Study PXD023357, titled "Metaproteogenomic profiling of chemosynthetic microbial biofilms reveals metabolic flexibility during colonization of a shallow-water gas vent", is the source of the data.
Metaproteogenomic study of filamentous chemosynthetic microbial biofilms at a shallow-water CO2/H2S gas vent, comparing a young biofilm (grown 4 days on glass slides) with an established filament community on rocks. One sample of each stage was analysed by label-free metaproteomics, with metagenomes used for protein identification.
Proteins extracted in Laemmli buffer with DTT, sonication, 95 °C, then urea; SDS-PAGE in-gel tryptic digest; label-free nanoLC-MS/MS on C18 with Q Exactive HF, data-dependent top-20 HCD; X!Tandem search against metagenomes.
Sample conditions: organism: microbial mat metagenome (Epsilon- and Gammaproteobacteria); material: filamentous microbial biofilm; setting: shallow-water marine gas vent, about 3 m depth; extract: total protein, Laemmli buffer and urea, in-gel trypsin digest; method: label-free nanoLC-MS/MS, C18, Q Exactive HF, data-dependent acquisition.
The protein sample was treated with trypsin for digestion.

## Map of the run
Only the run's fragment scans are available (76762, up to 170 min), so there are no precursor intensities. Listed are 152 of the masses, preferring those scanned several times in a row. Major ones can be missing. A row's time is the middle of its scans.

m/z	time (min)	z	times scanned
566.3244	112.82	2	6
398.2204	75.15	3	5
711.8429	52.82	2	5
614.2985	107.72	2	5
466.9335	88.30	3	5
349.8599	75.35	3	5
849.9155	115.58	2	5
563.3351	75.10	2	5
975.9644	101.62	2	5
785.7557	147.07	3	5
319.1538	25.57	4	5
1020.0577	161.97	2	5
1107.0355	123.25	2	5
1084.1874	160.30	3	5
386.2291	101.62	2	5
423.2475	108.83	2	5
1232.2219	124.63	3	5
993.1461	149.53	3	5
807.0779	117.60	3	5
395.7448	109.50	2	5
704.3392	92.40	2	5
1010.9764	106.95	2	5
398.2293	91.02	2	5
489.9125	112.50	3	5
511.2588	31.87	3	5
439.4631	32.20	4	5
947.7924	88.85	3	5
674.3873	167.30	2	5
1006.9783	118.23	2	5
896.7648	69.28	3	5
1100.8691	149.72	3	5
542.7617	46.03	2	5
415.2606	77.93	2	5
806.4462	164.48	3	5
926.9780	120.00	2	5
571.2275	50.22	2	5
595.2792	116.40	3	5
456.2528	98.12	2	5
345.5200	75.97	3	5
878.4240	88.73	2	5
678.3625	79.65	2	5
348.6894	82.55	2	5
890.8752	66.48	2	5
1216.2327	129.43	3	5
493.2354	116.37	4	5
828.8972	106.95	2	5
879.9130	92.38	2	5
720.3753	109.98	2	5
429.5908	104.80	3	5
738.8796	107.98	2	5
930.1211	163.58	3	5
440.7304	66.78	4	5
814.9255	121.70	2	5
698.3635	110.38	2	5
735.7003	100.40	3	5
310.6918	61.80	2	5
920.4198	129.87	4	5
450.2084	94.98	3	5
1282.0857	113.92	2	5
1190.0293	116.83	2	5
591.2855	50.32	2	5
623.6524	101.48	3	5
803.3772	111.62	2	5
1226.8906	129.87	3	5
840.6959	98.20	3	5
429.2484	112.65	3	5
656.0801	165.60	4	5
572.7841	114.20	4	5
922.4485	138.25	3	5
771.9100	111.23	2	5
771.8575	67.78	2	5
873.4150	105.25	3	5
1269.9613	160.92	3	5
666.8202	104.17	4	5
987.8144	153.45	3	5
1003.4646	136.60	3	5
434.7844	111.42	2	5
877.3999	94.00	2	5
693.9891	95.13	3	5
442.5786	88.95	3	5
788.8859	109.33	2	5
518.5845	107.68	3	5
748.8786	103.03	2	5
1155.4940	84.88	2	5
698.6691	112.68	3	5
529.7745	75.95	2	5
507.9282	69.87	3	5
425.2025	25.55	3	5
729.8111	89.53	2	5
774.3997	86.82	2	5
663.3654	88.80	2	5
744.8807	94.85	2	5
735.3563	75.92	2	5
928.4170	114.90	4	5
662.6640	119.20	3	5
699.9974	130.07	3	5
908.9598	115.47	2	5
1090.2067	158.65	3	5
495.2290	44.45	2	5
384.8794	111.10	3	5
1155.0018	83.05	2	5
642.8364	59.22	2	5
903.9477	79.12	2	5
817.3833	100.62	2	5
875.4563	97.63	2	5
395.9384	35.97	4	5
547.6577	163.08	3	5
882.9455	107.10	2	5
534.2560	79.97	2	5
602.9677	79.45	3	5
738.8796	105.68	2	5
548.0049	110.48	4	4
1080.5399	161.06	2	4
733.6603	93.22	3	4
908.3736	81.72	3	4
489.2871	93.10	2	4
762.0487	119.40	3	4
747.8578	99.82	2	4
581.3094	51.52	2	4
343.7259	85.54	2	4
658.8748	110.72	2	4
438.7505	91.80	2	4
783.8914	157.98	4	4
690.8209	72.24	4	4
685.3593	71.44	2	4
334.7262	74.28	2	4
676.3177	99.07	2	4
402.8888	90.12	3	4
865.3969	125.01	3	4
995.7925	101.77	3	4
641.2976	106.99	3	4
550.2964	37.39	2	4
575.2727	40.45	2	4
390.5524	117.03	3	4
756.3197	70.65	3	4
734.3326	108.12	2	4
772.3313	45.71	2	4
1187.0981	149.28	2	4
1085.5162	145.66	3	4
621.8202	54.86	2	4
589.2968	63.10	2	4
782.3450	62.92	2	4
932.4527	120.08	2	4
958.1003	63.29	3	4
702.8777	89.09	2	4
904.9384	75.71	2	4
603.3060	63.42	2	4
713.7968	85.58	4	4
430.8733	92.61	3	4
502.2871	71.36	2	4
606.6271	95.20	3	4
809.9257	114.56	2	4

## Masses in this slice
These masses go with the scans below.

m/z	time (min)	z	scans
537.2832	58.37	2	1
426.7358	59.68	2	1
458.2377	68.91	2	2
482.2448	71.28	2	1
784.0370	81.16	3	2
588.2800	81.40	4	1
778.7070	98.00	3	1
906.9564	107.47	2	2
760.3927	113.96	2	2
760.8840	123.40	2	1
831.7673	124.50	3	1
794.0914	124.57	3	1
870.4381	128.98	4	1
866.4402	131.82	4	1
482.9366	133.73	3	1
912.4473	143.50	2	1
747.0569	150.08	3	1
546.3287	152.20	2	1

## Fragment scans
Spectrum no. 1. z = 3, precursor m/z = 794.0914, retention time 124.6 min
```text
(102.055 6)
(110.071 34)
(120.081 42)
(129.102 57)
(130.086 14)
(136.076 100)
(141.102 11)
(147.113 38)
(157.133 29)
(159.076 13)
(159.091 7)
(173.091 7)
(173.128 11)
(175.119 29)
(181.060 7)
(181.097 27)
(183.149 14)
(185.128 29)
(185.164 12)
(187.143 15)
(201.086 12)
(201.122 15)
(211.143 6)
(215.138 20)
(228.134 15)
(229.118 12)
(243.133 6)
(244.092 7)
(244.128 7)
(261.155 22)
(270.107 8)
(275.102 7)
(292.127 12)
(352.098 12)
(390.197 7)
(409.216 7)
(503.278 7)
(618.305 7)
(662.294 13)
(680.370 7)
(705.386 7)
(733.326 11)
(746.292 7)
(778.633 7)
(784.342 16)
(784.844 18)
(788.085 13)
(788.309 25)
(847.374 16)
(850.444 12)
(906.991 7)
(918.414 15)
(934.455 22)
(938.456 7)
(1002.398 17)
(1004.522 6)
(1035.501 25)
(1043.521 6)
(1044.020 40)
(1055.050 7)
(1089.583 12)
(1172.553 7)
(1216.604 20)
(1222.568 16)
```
What each peak is: 175.12 = y1, 705.39 = y7, 934.46 = y9, 1035.50 = y10, 1172.55 = y11, 850.44 = y16++, 906.99 = y17++, 159.08 = b2, 680.37 = b7, 788.09 = precursor-NH3+++, 110.07 = imm(H)
ID: SALTGHLLLSTLHTNDATSALSR at M+1 [possible]; or SALTGHLLLSTLHTNDATSAISR at M+1 [possible]
I/L variants: identical fragment masses.

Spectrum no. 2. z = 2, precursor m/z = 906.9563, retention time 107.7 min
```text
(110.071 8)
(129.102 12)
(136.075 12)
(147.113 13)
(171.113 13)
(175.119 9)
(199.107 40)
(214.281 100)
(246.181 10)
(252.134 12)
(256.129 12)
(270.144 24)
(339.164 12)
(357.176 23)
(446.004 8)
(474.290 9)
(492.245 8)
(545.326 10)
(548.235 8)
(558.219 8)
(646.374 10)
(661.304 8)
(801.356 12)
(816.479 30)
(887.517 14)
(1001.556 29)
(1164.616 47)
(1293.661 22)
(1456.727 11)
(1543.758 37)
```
What each peak is: 147.11 = y1, 246.18 = y2, 474.29 = y4, 545.33 = y5, 646.37 = y6, 816.48 = y8, 887.52 = y9, 1001.56 = y10, 1164.62 = y11, 1293.66 = y12, 1456.73 = y13, 1543.76 = y14, 199.11 = b2, 270.14 = b3, 357.18 = b4, 129.10 = y1-H2O, 252.13 = b3-H2O, 339.16 = b4-H2O, 171.11 = a2, 256.13 = int(PAS), 548.24 = int(PASYE), 136.08 = imm(Y)
ID: TPASYEYNAGITAEVVK [confident]

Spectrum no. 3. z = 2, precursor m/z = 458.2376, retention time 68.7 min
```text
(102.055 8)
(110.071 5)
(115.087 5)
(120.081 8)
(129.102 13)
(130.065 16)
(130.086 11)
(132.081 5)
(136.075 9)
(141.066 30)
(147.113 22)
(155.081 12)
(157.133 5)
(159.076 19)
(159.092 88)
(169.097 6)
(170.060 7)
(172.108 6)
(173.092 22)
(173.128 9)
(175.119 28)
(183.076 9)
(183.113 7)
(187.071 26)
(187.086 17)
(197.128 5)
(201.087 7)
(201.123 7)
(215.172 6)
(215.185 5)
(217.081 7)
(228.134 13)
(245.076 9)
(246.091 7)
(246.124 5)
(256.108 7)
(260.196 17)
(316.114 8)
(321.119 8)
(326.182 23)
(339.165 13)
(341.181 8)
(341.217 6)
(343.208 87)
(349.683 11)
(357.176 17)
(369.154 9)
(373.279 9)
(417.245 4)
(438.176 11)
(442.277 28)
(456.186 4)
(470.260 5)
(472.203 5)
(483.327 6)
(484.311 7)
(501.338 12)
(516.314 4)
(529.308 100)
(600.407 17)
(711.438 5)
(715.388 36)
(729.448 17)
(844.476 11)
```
What each peak is: 175.12 = y1, 343.21 = y3, 442.28 = y4, 529.31 = y5, 715.39 = y6, 201.09 = b2, 326.18 = y3-NH3, 349.68 = y6-NH3++, 183.08 = b2-H2O, 369.15 = b3-H2O, 456.19 = b4-H2O, 102.06 = a1, 173.09 = a2, 169.10 = int(PA), 197.13 = int(VP), 159.09 = imm(W)
ID: EAWSVPAR [probable]

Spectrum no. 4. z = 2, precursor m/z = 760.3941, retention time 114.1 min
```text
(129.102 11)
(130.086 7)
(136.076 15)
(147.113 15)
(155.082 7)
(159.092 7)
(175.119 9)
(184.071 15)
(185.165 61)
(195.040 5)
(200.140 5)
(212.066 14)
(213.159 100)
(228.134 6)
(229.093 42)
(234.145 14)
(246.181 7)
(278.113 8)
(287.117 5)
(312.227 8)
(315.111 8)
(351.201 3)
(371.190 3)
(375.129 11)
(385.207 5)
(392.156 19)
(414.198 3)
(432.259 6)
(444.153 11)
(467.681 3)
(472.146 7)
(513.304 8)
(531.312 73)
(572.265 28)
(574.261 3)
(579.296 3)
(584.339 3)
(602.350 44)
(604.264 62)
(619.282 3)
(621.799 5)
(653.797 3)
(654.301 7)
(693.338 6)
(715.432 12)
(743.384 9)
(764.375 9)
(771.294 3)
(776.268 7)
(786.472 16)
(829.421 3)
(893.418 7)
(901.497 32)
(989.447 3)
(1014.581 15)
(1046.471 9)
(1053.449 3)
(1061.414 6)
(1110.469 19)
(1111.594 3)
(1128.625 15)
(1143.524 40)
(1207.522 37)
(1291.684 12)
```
What each peak is: 147.11 = y1, 234.15 = y2, 531.31 = y5, 602.35 = y6, 715.43 = y7, 786.47 = y8, 901.50 = y9, 1014.58 = y10, 1128.63 = y11, 1291.68 = y12, 229.09 = b2, 392.16 = b3, 619.28 = b5, 129.10 = y1-H2O, 130.09 = y1-NH3, 513.30 = y5-H2O, 584.34 = y6-H2O, 1111.59 = y11-NH3, 212.07 = b2-NH3, 375.13 = b3-NH3, 371.19 = int(DAIA), 385.21 = int(PSIS), 414.20 = int(NLDA), 136.08 = imm(Y)
ID: NNYNLDAIAPSISK [confident]
Likely also present: LVVPGC(+57.02)EANM(+15.99)WVK, 2+, precursor 759.87. Ions: 213.16 = b2, 246.18 = y2, 312.23 = b3, 432.26 = y3, 579.30 = y4, 693.34 = y5, 764.38 = y6, 893.42 = y7, 1053.45 = y8, 1110.47 = y9, 1207.52 = y10

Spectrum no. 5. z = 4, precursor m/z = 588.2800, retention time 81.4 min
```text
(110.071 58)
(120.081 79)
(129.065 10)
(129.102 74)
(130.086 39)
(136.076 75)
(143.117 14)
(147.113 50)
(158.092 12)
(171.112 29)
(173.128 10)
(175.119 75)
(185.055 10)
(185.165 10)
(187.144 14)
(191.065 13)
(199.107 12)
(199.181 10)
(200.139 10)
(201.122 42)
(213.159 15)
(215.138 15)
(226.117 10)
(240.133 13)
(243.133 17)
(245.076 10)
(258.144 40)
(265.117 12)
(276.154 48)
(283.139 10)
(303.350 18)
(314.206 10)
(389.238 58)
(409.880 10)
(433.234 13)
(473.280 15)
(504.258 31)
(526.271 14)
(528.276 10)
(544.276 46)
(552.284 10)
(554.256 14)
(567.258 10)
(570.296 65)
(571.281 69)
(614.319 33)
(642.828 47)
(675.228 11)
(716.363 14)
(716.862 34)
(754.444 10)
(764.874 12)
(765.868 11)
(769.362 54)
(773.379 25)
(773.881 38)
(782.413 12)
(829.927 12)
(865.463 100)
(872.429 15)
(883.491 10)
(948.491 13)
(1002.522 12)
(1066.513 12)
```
What each peak is: 175.12 = y1, 473.28 = y4, 865.46 = y8, 433.23 = y8++, 1002.52 = y9, 614.32 = y11++, 409.88 = y11+++, 642.83 = y12++, 716.36 = y13++, 773.38 = y14++, 829.93 = y15++, 158.09 = y1-NH3, 764.87 = y14-NH3++, 675.23 = b6-NH3, 283.14 = int(GPQ), 110.07 = imm(H), 120.08 = imm(F), 773.88 = y14++ isotope
ID: DDNTM(+15.99)VINFGPQHPSAHGQLR [probable]

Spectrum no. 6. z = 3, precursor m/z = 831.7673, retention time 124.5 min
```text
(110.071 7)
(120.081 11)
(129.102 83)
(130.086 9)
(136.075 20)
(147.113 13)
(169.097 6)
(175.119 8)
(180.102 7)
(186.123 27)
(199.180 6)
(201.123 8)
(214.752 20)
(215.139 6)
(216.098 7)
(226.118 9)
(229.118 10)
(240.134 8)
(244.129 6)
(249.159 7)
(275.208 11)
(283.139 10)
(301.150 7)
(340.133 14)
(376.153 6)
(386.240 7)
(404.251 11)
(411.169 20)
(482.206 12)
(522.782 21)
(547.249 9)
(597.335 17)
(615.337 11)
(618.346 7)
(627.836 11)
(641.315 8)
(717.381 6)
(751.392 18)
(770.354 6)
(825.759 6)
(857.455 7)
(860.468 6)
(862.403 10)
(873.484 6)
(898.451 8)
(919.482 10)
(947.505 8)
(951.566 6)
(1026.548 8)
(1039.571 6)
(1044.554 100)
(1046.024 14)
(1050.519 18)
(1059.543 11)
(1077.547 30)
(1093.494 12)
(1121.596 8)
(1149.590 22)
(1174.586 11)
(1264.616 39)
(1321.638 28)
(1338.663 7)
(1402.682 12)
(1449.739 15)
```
What each peak is: 147.11 = y1, 275.21 = y2, 404.25 = y3, 618.35 = y5, 860.47 = y7, 947.51 = y8, 1044.55 = y9, 522.78 = y9++, 615.34 = y11++, 340.13 = b3, 411.17 = b4, 482.21 = b5, 751.39 = b7, 919.48 = b9, 1050.52 = b10, 1149.59 = b11, 1264.62 = b12, 1321.64 = b13, 1449.74 = b14, 129.10 = y1-H2O, 130.09 = y1-NH3, 386.24 = y3-H2O, 1026.55 = y9-H2O, 1121.60 = a11, 825.76 = precursor-H2O+++, 169.10 = int(PA), 186.12 = int(GK), 201.12 = int(SL), 229.12 = int(EV), 301.15 = int(DGK), 641.32 = int(PSLEVD)
ID: C(+39.99)PVAAIRPAMVDGKPSLEVDEKK [likely]

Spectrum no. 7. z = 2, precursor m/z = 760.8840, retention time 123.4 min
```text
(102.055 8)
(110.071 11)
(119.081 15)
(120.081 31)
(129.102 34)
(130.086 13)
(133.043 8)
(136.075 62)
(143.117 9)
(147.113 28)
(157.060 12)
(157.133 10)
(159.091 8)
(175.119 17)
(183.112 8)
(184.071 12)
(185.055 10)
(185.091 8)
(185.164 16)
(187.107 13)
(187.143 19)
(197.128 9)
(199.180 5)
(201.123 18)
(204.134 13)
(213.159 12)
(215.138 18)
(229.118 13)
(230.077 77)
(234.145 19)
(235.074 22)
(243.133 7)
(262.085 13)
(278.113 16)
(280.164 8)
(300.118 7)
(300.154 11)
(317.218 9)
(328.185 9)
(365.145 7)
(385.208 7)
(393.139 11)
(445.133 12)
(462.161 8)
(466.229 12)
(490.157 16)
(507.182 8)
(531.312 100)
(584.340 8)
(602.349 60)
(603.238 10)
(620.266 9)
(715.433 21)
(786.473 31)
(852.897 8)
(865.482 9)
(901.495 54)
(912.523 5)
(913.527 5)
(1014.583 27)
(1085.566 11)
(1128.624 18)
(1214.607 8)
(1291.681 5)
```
Relative to scan 4, this peptide measures about 0.98 Da heavier. The peaks in common include that scan's y5, y6, y7, y8, y9, y10, y11 and y12. Moved by the same mass: scan 4's b2 to 230.08, b3 to 393.14, b5 to 620.27.
What each peak is: 147.11 = y1, 234.15 = y2, 531.31 = y5, 602.35 = y6, 715.43 = y7, 786.47 = y8, 901.50 = y9, 1014.58 = y10, 1128.62 = y11, 1291.68 = y12, 230.08 = b2, 393.14 = b3, 507.18 = b4, 620.27 = b5, 129.10 = y1-H2O, 130.09 = y1-NH3, 584.34 = y6-H2O, 490.16 = b4-NH3, 603.24 = b5-NH3, 365.15 = a3, 183.11 = int(SI-H2O), 185.09 = int(PS), 201.12 = int(SI), 229.12 = int(LD), 278.11 = int(YN), 300.15 = int(LDA), 385.21 = int(PSIS), 136.08 = imm(Y)
ID: NN(+0.98)YNLDAIAPSISK [likely]; or N(+0.98)NYNLDAIAPSISK [unlikely]
Positional isomers that this scan does not fully resolve.

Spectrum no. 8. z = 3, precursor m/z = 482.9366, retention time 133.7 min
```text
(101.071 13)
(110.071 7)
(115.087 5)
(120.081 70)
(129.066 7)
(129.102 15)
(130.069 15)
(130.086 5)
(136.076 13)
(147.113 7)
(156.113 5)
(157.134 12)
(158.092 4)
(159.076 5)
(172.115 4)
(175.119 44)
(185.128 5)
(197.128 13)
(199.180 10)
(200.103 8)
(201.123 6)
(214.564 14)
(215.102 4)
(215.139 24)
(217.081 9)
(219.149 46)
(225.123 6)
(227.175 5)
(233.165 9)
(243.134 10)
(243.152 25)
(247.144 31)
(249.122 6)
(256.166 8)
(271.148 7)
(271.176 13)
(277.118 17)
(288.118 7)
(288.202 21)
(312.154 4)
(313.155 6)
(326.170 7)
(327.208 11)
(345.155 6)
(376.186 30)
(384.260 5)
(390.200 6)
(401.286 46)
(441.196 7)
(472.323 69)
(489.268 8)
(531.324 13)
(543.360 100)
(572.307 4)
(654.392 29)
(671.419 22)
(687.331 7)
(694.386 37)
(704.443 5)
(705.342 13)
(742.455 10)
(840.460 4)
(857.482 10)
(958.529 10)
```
What each peak is: 175.12 = y1, 288.20 = y2, 401.29 = y3, 472.32 = y4, 543.36 = y5, 671.42 = y6, 742.46 = y7, 857.48 = y8, 958.53 = y9, 247.14 = b2, 376.19 = b3, 489.27 = b4, 705.34 = b6, 158.09 = y1-NH3, 271.18 = y2-NH3, 384.26 = y3-NH3, 654.39 = y6-NH3, 840.46 = y8-NH3, 572.31 = b5-H2O, 687.33 = b6-H2O, 219.15 = a2, 157.13 = int(AL-CO), 185.13 = int(AL), 197.13 = int(LT-H2O), 199.18 = int(LI-CO), 200.10 = int(AQ), 215.14 = int(LT), 217.08 = int(TD), 225.12 = int(EL-H2O), 227.18 = int(LI), 243.13 = int(EL), 249.12 = int(FE-CO), 256.17 = int(AAL), 277.12 = int(FE), 288.12 = int(TDA), 390.20 = int(FEL), 101.07 = imm(Q), 120.08 = imm(F)
ID: VFELTDAQAALIR [confident]

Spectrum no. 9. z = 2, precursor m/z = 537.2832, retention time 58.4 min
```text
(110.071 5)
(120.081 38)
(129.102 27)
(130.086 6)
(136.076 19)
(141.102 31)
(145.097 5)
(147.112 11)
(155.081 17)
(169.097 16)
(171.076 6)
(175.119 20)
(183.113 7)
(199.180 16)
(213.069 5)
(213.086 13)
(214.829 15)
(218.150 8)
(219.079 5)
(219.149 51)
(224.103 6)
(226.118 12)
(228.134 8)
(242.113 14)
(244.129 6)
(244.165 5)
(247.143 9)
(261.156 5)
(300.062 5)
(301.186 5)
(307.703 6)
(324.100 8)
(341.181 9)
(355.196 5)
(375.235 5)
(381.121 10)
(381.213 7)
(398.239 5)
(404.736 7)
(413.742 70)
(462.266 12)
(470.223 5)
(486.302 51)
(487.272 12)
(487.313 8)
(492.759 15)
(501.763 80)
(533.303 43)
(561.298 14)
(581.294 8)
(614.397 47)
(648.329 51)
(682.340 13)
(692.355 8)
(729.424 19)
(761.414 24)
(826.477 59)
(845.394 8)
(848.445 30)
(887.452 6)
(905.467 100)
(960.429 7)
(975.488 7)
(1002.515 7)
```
What each peak is: 175.12 = y1, 375.24 = y3, 462.27 = y4, 533.30 = y5, 648.33 = y6, 761.41 = y7, 381.21 = y7++, 848.45 = y8, 905.47 = y9, 1002.52 = y10, 501.76 = y10++, 169.10 = b2, 226.12 = b3, 887.45 = y9-H2O, 492.76 = y10-H2O++, 141.10 = a2, 224.10 = int(PGS-H2O), 242.11 = int(PGS), 355.20 = int(PGSL), 470.22 = int(PGSLD)
ID: APGSLDASSIR [confident]

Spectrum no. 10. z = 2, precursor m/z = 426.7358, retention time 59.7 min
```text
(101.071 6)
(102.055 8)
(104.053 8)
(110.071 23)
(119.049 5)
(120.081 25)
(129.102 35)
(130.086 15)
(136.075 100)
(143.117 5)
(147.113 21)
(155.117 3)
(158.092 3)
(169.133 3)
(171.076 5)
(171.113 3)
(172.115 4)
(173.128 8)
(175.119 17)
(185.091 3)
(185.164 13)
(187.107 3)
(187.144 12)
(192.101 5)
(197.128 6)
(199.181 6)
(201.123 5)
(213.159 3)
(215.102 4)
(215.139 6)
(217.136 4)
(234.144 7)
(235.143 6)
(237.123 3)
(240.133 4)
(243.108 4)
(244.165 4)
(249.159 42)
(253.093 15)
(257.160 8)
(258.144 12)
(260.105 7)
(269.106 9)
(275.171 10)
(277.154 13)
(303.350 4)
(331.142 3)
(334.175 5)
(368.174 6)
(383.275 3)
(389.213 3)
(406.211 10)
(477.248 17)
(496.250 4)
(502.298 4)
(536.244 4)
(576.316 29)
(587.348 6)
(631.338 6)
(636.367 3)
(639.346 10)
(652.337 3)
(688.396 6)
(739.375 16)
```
What each peak is: 147.11 = y1, 275.17 = y3, 406.21 = y4, 576.32 = y6, 739.38 = y7, 277.15 = b2, 334.18 = b3, 129.10 = y1-H2O, 130.09 = y1-NH3, 187.11 = y2-NH3, 257.16 = y3-H2O, 258.14 = y3-NH3, 249.16 = a2, 143.12 = int(GI-CO), 171.11 = int(GI), 260.11 = int(MAG), 104.05 = imm(M), 136.08 = imm(Y)
ID: LYGIMAGK [probable]

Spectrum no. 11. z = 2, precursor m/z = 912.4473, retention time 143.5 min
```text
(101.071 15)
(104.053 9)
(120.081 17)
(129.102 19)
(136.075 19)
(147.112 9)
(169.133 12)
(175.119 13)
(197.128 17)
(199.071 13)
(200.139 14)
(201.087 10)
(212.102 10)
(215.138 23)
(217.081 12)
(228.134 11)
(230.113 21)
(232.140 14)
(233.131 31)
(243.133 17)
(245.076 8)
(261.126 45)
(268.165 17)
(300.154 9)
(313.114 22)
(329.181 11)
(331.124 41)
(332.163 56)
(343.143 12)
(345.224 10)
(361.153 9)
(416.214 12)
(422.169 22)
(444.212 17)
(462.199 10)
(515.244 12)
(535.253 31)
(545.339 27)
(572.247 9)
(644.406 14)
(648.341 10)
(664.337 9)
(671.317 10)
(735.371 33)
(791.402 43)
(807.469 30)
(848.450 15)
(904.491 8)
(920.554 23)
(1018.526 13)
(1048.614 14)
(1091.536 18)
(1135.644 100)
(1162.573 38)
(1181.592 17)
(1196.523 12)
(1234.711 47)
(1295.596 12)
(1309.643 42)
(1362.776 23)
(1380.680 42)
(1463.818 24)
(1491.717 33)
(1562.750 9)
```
What each peak is: 147.11 = y1, 422.17 = y3, 535.25 = y4, 648.34 = y5, 735.37 = y6, 848.45 = y7, 1091.54 = y9, 1162.57 = y10, 1309.64 = y11, 1380.68 = y12, 217.08 = b2, 331.12 = b3, 444.21 = b4, 515.24 = b5, 1562.75 = b14, 129.10 = y1-H2O, 199.07 = b2-H2O, 313.11 = b3-H2O, 416.21 = a4, 329.18 = int(TNI), 462.20 = int(FANE), 120.08 = imm(F)
ID: DTNIAFANELSILC(+57.02)DK [confident]

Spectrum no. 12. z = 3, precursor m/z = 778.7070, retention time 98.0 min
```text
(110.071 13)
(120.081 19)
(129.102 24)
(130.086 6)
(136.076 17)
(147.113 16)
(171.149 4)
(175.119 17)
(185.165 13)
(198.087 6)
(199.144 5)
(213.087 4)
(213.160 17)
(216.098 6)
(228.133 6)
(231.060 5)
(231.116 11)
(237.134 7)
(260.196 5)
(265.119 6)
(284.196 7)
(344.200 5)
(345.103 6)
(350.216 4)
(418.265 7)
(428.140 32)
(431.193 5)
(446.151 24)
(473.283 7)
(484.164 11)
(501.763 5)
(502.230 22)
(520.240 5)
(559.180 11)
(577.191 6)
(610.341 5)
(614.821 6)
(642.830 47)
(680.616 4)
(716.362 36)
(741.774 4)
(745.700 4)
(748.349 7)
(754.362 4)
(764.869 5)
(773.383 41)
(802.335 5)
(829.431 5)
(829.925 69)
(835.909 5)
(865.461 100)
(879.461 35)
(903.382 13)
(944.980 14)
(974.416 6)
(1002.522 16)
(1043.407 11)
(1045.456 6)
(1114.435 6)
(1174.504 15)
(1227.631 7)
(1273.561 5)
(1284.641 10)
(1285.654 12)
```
Against scan 5, the neutral mass is about 15.99 Da lighter. Shared peaks include that scan's y1, y4, y8, y9, y12++, y13++, y14++ and y15++.
What each peak is: 175.12 = y1, 473.28 = y4, 610.34 = y5, 865.46 = y8, 1002.52 = y9, 501.76 = y9++, 1227.63 = y11, 1284.64 = y12, 642.83 = y12++, 716.36 = y13++, 773.38 = y14++, 829.93 = y15++, 879.46 = y16++, 944.98 = y17++, 231.06 = b2, 345.10 = b3, 446.15 = b4, 577.19 = b5, 903.38 = b8, 764.87 = y14-NH3++, 428.14 = b4-H2O, 559.18 = b5-H2O, 185.17 = int(VI-CO), 198.09 = int(NT-H2O), 213.16 = int(VI), 216.10 = int(NT), 228.13 = int(IN), 231.12 = int(MV), 344.20 = int(MVI), 110.07 = imm(H), 120.08 = imm(F), 1285.65 = y12 isotope
ID: DDNTMVINFGPQHPSAHGQLR [confident]

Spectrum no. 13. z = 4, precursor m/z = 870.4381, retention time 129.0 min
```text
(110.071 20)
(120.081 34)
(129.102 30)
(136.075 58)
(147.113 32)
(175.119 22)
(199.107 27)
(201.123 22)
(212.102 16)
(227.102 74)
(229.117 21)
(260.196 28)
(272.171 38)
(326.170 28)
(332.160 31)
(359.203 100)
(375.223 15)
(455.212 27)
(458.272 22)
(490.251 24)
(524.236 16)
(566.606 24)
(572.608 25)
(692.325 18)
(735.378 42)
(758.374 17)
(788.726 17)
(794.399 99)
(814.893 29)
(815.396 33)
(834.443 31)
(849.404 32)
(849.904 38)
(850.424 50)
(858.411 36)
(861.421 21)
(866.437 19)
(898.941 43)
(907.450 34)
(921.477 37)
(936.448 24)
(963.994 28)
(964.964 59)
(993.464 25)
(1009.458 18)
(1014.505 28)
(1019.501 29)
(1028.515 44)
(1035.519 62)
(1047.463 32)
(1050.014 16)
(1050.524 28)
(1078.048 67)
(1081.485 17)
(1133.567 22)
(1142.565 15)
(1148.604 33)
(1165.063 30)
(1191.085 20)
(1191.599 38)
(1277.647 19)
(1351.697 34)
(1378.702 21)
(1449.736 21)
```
What each peak is: 175.12 = y1, 272.17 = y2, 359.20 = y3, 458.27 = y4, 735.38 = y6, 834.44 = y7, 921.48 = y8, 1035.52 = y9, 1148.60 = y10, 1277.65 = y11, 1378.70 = y12, 1449.74 = y13, 1047.46 = b9, 524.24 = b9++, 814.89 = b15++, 858.41 = b16++, 572.61 = b16+++, 936.45 = b18++, 964.96 = b19++, 1014.51 = b20++, 1050.01 = b21++, 1165.06 = b23++, 794.40 = y15-H2O++, 692.33 = b13-H2O++, 849.40 = b16-H2O++, 849.90 = b16-NH3++, 898.94 = b17-H2O++, 201.12 = int(SL), 110.07 = imm(H), 136.08 = imm(Y), 815.40 = b15++ isotope, 1050.52 = b21++ isotope
ID: RAAEYM(+15.99)THAPLGSLNSVGGVATEINSVNYVSPR at M+2 [probable]

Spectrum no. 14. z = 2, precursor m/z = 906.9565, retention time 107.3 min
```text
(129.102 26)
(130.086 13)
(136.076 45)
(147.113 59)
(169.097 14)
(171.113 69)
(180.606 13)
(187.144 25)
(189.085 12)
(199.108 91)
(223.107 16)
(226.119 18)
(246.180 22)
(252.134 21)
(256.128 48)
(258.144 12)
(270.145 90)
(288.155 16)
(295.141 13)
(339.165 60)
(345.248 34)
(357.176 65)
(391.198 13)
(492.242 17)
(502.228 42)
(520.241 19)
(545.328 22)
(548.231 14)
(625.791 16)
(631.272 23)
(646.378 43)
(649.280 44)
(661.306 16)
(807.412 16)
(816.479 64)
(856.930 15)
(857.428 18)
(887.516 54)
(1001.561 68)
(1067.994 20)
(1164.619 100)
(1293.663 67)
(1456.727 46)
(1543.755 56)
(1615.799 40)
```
The same precursor as scan 2 and at about the same time. The peaks in common include that scan's y6, y8, y9, y10, y11, y12, y13 and y14.
What each peak is: 147.11 = y1, 246.18 = y2, 345.25 = y3, 545.33 = y5, 646.38 = y6, 816.48 = y8, 887.52 = y9, 1001.56 = y10, 1164.62 = y11, 1293.66 = y12, 1456.73 = y13, 1543.76 = y14, 199.11 = b2, 270.15 = b3, 357.18 = b4, 520.24 = b5, 649.28 = b6, 129.10 = y1-H2O, 130.09 = y1-NH3, 252.13 = b3-H2O, 339.17 = b4-H2O, 502.23 = b5-H2O, 631.27 = b6-H2O, 171.11 = a2, 492.24 = a5, 169.10 = int(PA), 256.13 = int(PAS), 548.23 = int(PASYE), 136.08 = imm(Y)
ID: TPASYEYNAGITAEVVK [confident]

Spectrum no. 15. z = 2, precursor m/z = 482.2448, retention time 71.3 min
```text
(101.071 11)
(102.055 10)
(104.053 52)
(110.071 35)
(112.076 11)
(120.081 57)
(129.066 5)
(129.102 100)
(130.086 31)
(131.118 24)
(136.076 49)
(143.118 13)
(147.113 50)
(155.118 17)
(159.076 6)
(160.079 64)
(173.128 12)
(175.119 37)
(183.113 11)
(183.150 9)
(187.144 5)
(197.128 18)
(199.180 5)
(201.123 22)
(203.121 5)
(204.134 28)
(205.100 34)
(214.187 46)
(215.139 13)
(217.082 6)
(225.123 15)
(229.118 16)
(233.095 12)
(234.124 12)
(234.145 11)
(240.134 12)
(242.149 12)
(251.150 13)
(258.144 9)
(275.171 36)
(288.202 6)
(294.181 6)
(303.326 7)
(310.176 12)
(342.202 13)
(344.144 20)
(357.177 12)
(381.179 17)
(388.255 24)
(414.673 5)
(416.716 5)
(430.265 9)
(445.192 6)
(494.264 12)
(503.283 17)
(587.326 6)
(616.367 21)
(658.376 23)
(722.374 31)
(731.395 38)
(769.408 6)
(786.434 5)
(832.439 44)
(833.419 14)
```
What each peak is: 147.11 = y1, 204.13 = y2, 275.17 = y3, 388.26 = y4, 503.28 = y5, 616.37 = y6, 731.40 = y7, 832.44 = y8, 233.10 = b2, 129.10 = y1-H2O, 130.09 = y1-NH3, 258.14 = y3-NH3, 205.10 = a2, 242.15 = int(LAG), 342.20 = int(LDL), 344.14 = int(DLD), 357.18 = int(DLAG), 445.19 = int(TDLD), 104.05 = imm(M)
ID: MTDLDLAGK [confident]

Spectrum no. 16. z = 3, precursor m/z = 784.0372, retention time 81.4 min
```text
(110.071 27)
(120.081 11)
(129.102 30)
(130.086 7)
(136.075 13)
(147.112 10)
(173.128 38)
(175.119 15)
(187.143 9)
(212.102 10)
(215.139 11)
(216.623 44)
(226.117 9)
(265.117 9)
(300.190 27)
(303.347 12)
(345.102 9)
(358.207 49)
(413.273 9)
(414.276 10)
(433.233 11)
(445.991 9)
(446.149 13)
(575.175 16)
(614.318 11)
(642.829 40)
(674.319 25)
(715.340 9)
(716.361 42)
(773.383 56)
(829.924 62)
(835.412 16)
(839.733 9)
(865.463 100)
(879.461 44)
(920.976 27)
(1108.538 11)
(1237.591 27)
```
Same neutral mass as scan 5, in a different charge state and at about the same time. The peaks in common include scan 5's y1, y8, y8++, y11++, y12++, y13++, y14++ and y15++.
What each peak is: 175.12 = y1, 865.46 = y8, 433.23 = y8++, 614.32 = y11++, 642.83 = y12++, 716.36 = y13++, 773.38 = y14++, 829.92 = y15++, 879.46 = y16++, 345.10 = b3, 446.15 = b4, 575.18 = b5-H2O, 226.12 = int(PQ), 110.07 = imm(H), 120.08 = imm(F)
ID: DDNTM(+15.99)VINFGPQHPSAHGQLR [confident]

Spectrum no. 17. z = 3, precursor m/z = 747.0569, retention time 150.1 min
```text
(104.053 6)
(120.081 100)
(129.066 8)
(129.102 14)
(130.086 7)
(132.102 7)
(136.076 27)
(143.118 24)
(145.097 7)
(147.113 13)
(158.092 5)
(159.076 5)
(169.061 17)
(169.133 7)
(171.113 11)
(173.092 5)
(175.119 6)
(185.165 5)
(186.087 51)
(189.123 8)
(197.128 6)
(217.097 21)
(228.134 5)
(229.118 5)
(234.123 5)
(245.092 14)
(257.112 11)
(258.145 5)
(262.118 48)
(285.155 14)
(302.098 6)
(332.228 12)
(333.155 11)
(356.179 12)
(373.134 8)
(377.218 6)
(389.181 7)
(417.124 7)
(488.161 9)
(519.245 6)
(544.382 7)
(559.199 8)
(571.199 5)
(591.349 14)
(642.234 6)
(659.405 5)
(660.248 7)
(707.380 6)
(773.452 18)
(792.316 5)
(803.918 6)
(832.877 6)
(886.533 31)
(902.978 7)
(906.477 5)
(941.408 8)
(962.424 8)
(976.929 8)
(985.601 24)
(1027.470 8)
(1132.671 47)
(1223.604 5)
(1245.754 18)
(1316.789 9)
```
What each peak is: nothing assigned
ID: no peptide assigned

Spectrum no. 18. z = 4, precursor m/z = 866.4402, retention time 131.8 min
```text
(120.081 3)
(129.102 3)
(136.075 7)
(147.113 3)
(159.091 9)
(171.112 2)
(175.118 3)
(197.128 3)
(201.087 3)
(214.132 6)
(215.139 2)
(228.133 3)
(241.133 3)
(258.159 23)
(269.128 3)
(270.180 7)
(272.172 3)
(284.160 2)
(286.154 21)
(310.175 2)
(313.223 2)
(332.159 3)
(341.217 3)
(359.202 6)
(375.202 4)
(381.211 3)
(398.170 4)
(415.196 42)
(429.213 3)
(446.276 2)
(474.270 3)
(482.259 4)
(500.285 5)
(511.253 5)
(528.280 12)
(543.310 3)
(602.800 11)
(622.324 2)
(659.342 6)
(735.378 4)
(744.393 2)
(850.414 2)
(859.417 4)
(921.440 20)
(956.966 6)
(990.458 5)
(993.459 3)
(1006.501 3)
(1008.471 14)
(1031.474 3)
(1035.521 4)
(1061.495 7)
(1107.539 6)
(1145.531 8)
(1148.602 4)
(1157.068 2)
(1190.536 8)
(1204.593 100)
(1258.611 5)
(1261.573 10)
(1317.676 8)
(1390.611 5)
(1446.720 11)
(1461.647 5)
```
What each peak is: 175.12 = y1, 272.17 = y2, 359.20 = y3, 735.38 = y6, 1035.52 = y9, 1148.60 = y10, 1031.47 = b9, 850.41 = b16++, 956.97 = b19++, 1006.50 = b20++, 1157.07 = b23++, 1204.59 = b24-H2O++, 228.13 = int(GVA), 284.16 = int(VSP), 415.20 = int(NSVN), 136.08 = imm(Y)
ID: RAAEYMTHAPLGSLNSVGGVATEINSVNYVSPR at M+2 [probable]

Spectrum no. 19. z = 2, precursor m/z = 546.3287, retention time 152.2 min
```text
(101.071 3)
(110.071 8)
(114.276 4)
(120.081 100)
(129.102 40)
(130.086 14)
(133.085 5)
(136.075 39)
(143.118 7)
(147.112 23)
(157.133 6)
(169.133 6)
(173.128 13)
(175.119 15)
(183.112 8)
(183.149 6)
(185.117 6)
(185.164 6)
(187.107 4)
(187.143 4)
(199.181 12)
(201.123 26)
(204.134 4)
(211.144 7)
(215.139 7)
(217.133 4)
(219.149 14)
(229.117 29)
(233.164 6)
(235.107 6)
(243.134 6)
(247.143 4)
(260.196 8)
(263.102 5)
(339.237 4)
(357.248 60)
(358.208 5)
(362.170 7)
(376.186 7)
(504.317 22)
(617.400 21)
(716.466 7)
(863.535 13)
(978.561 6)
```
What each peak is: 147.11 = y1, 260.20 = y2, 357.25 = y3, 504.32 = y4, 617.40 = y5, 716.47 = y6, 863.54 = y7, 978.56 = y8, 229.12 = b2, 376.19 = b3, 129.10 = y1-H2O, 130.09 = y1-NH3, 339.24 = y3-H2O, 201.12 = a2, 183.15 = int(PL-CO), 211.14 = int(PL), 219.15 = int(FV-CO), 235.11 = int(DF-CO), 247.14 = int(FV), 263.10 = int(DF), 362.17 = int(DFV), 120.08 = imm(F)
ID: LDFVLFPLK [confident]

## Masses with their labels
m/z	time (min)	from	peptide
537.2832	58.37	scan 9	APGSLDASSIR
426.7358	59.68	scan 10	LYGIMAGK
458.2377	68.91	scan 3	EAWSVPAR
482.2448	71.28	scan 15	MTDLDLAGK
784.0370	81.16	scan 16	DDNTM(+15.99)VINFGPQHPSAHGQLR
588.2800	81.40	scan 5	DDNTM(+15.99)VINFGPQHPSAHGQLR
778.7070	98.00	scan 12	DDNTMVINFGPQHPSAHGQLR
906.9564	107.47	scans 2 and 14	TPASYEYNAGITAEVVK
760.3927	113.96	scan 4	NNYNLDAIAPSISK
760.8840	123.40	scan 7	NN(+0.98)YNLDAIAPSISK (site uncertain)
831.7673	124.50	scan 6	C(+39.99)PVAAIRPAMVDGKPSLEVDEKK (uncertain)
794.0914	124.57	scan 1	SALTGHLLLSTLHTNDATSALSR at M+1 (I or L uncertain)
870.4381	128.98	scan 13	RAAEYM(+15.99)THAPLGSLNSVGGVATEINSVNYVSPR at M+2
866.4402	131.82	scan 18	RAAEYMTHAPLGSLNSVGGVATEINSVNYVSPR at M+2
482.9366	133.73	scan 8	VFELTDAQAALIR
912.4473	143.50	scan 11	DTNIAFANELSILC(+57.02)DK
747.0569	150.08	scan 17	unlabelled
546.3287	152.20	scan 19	LDFVLFPLK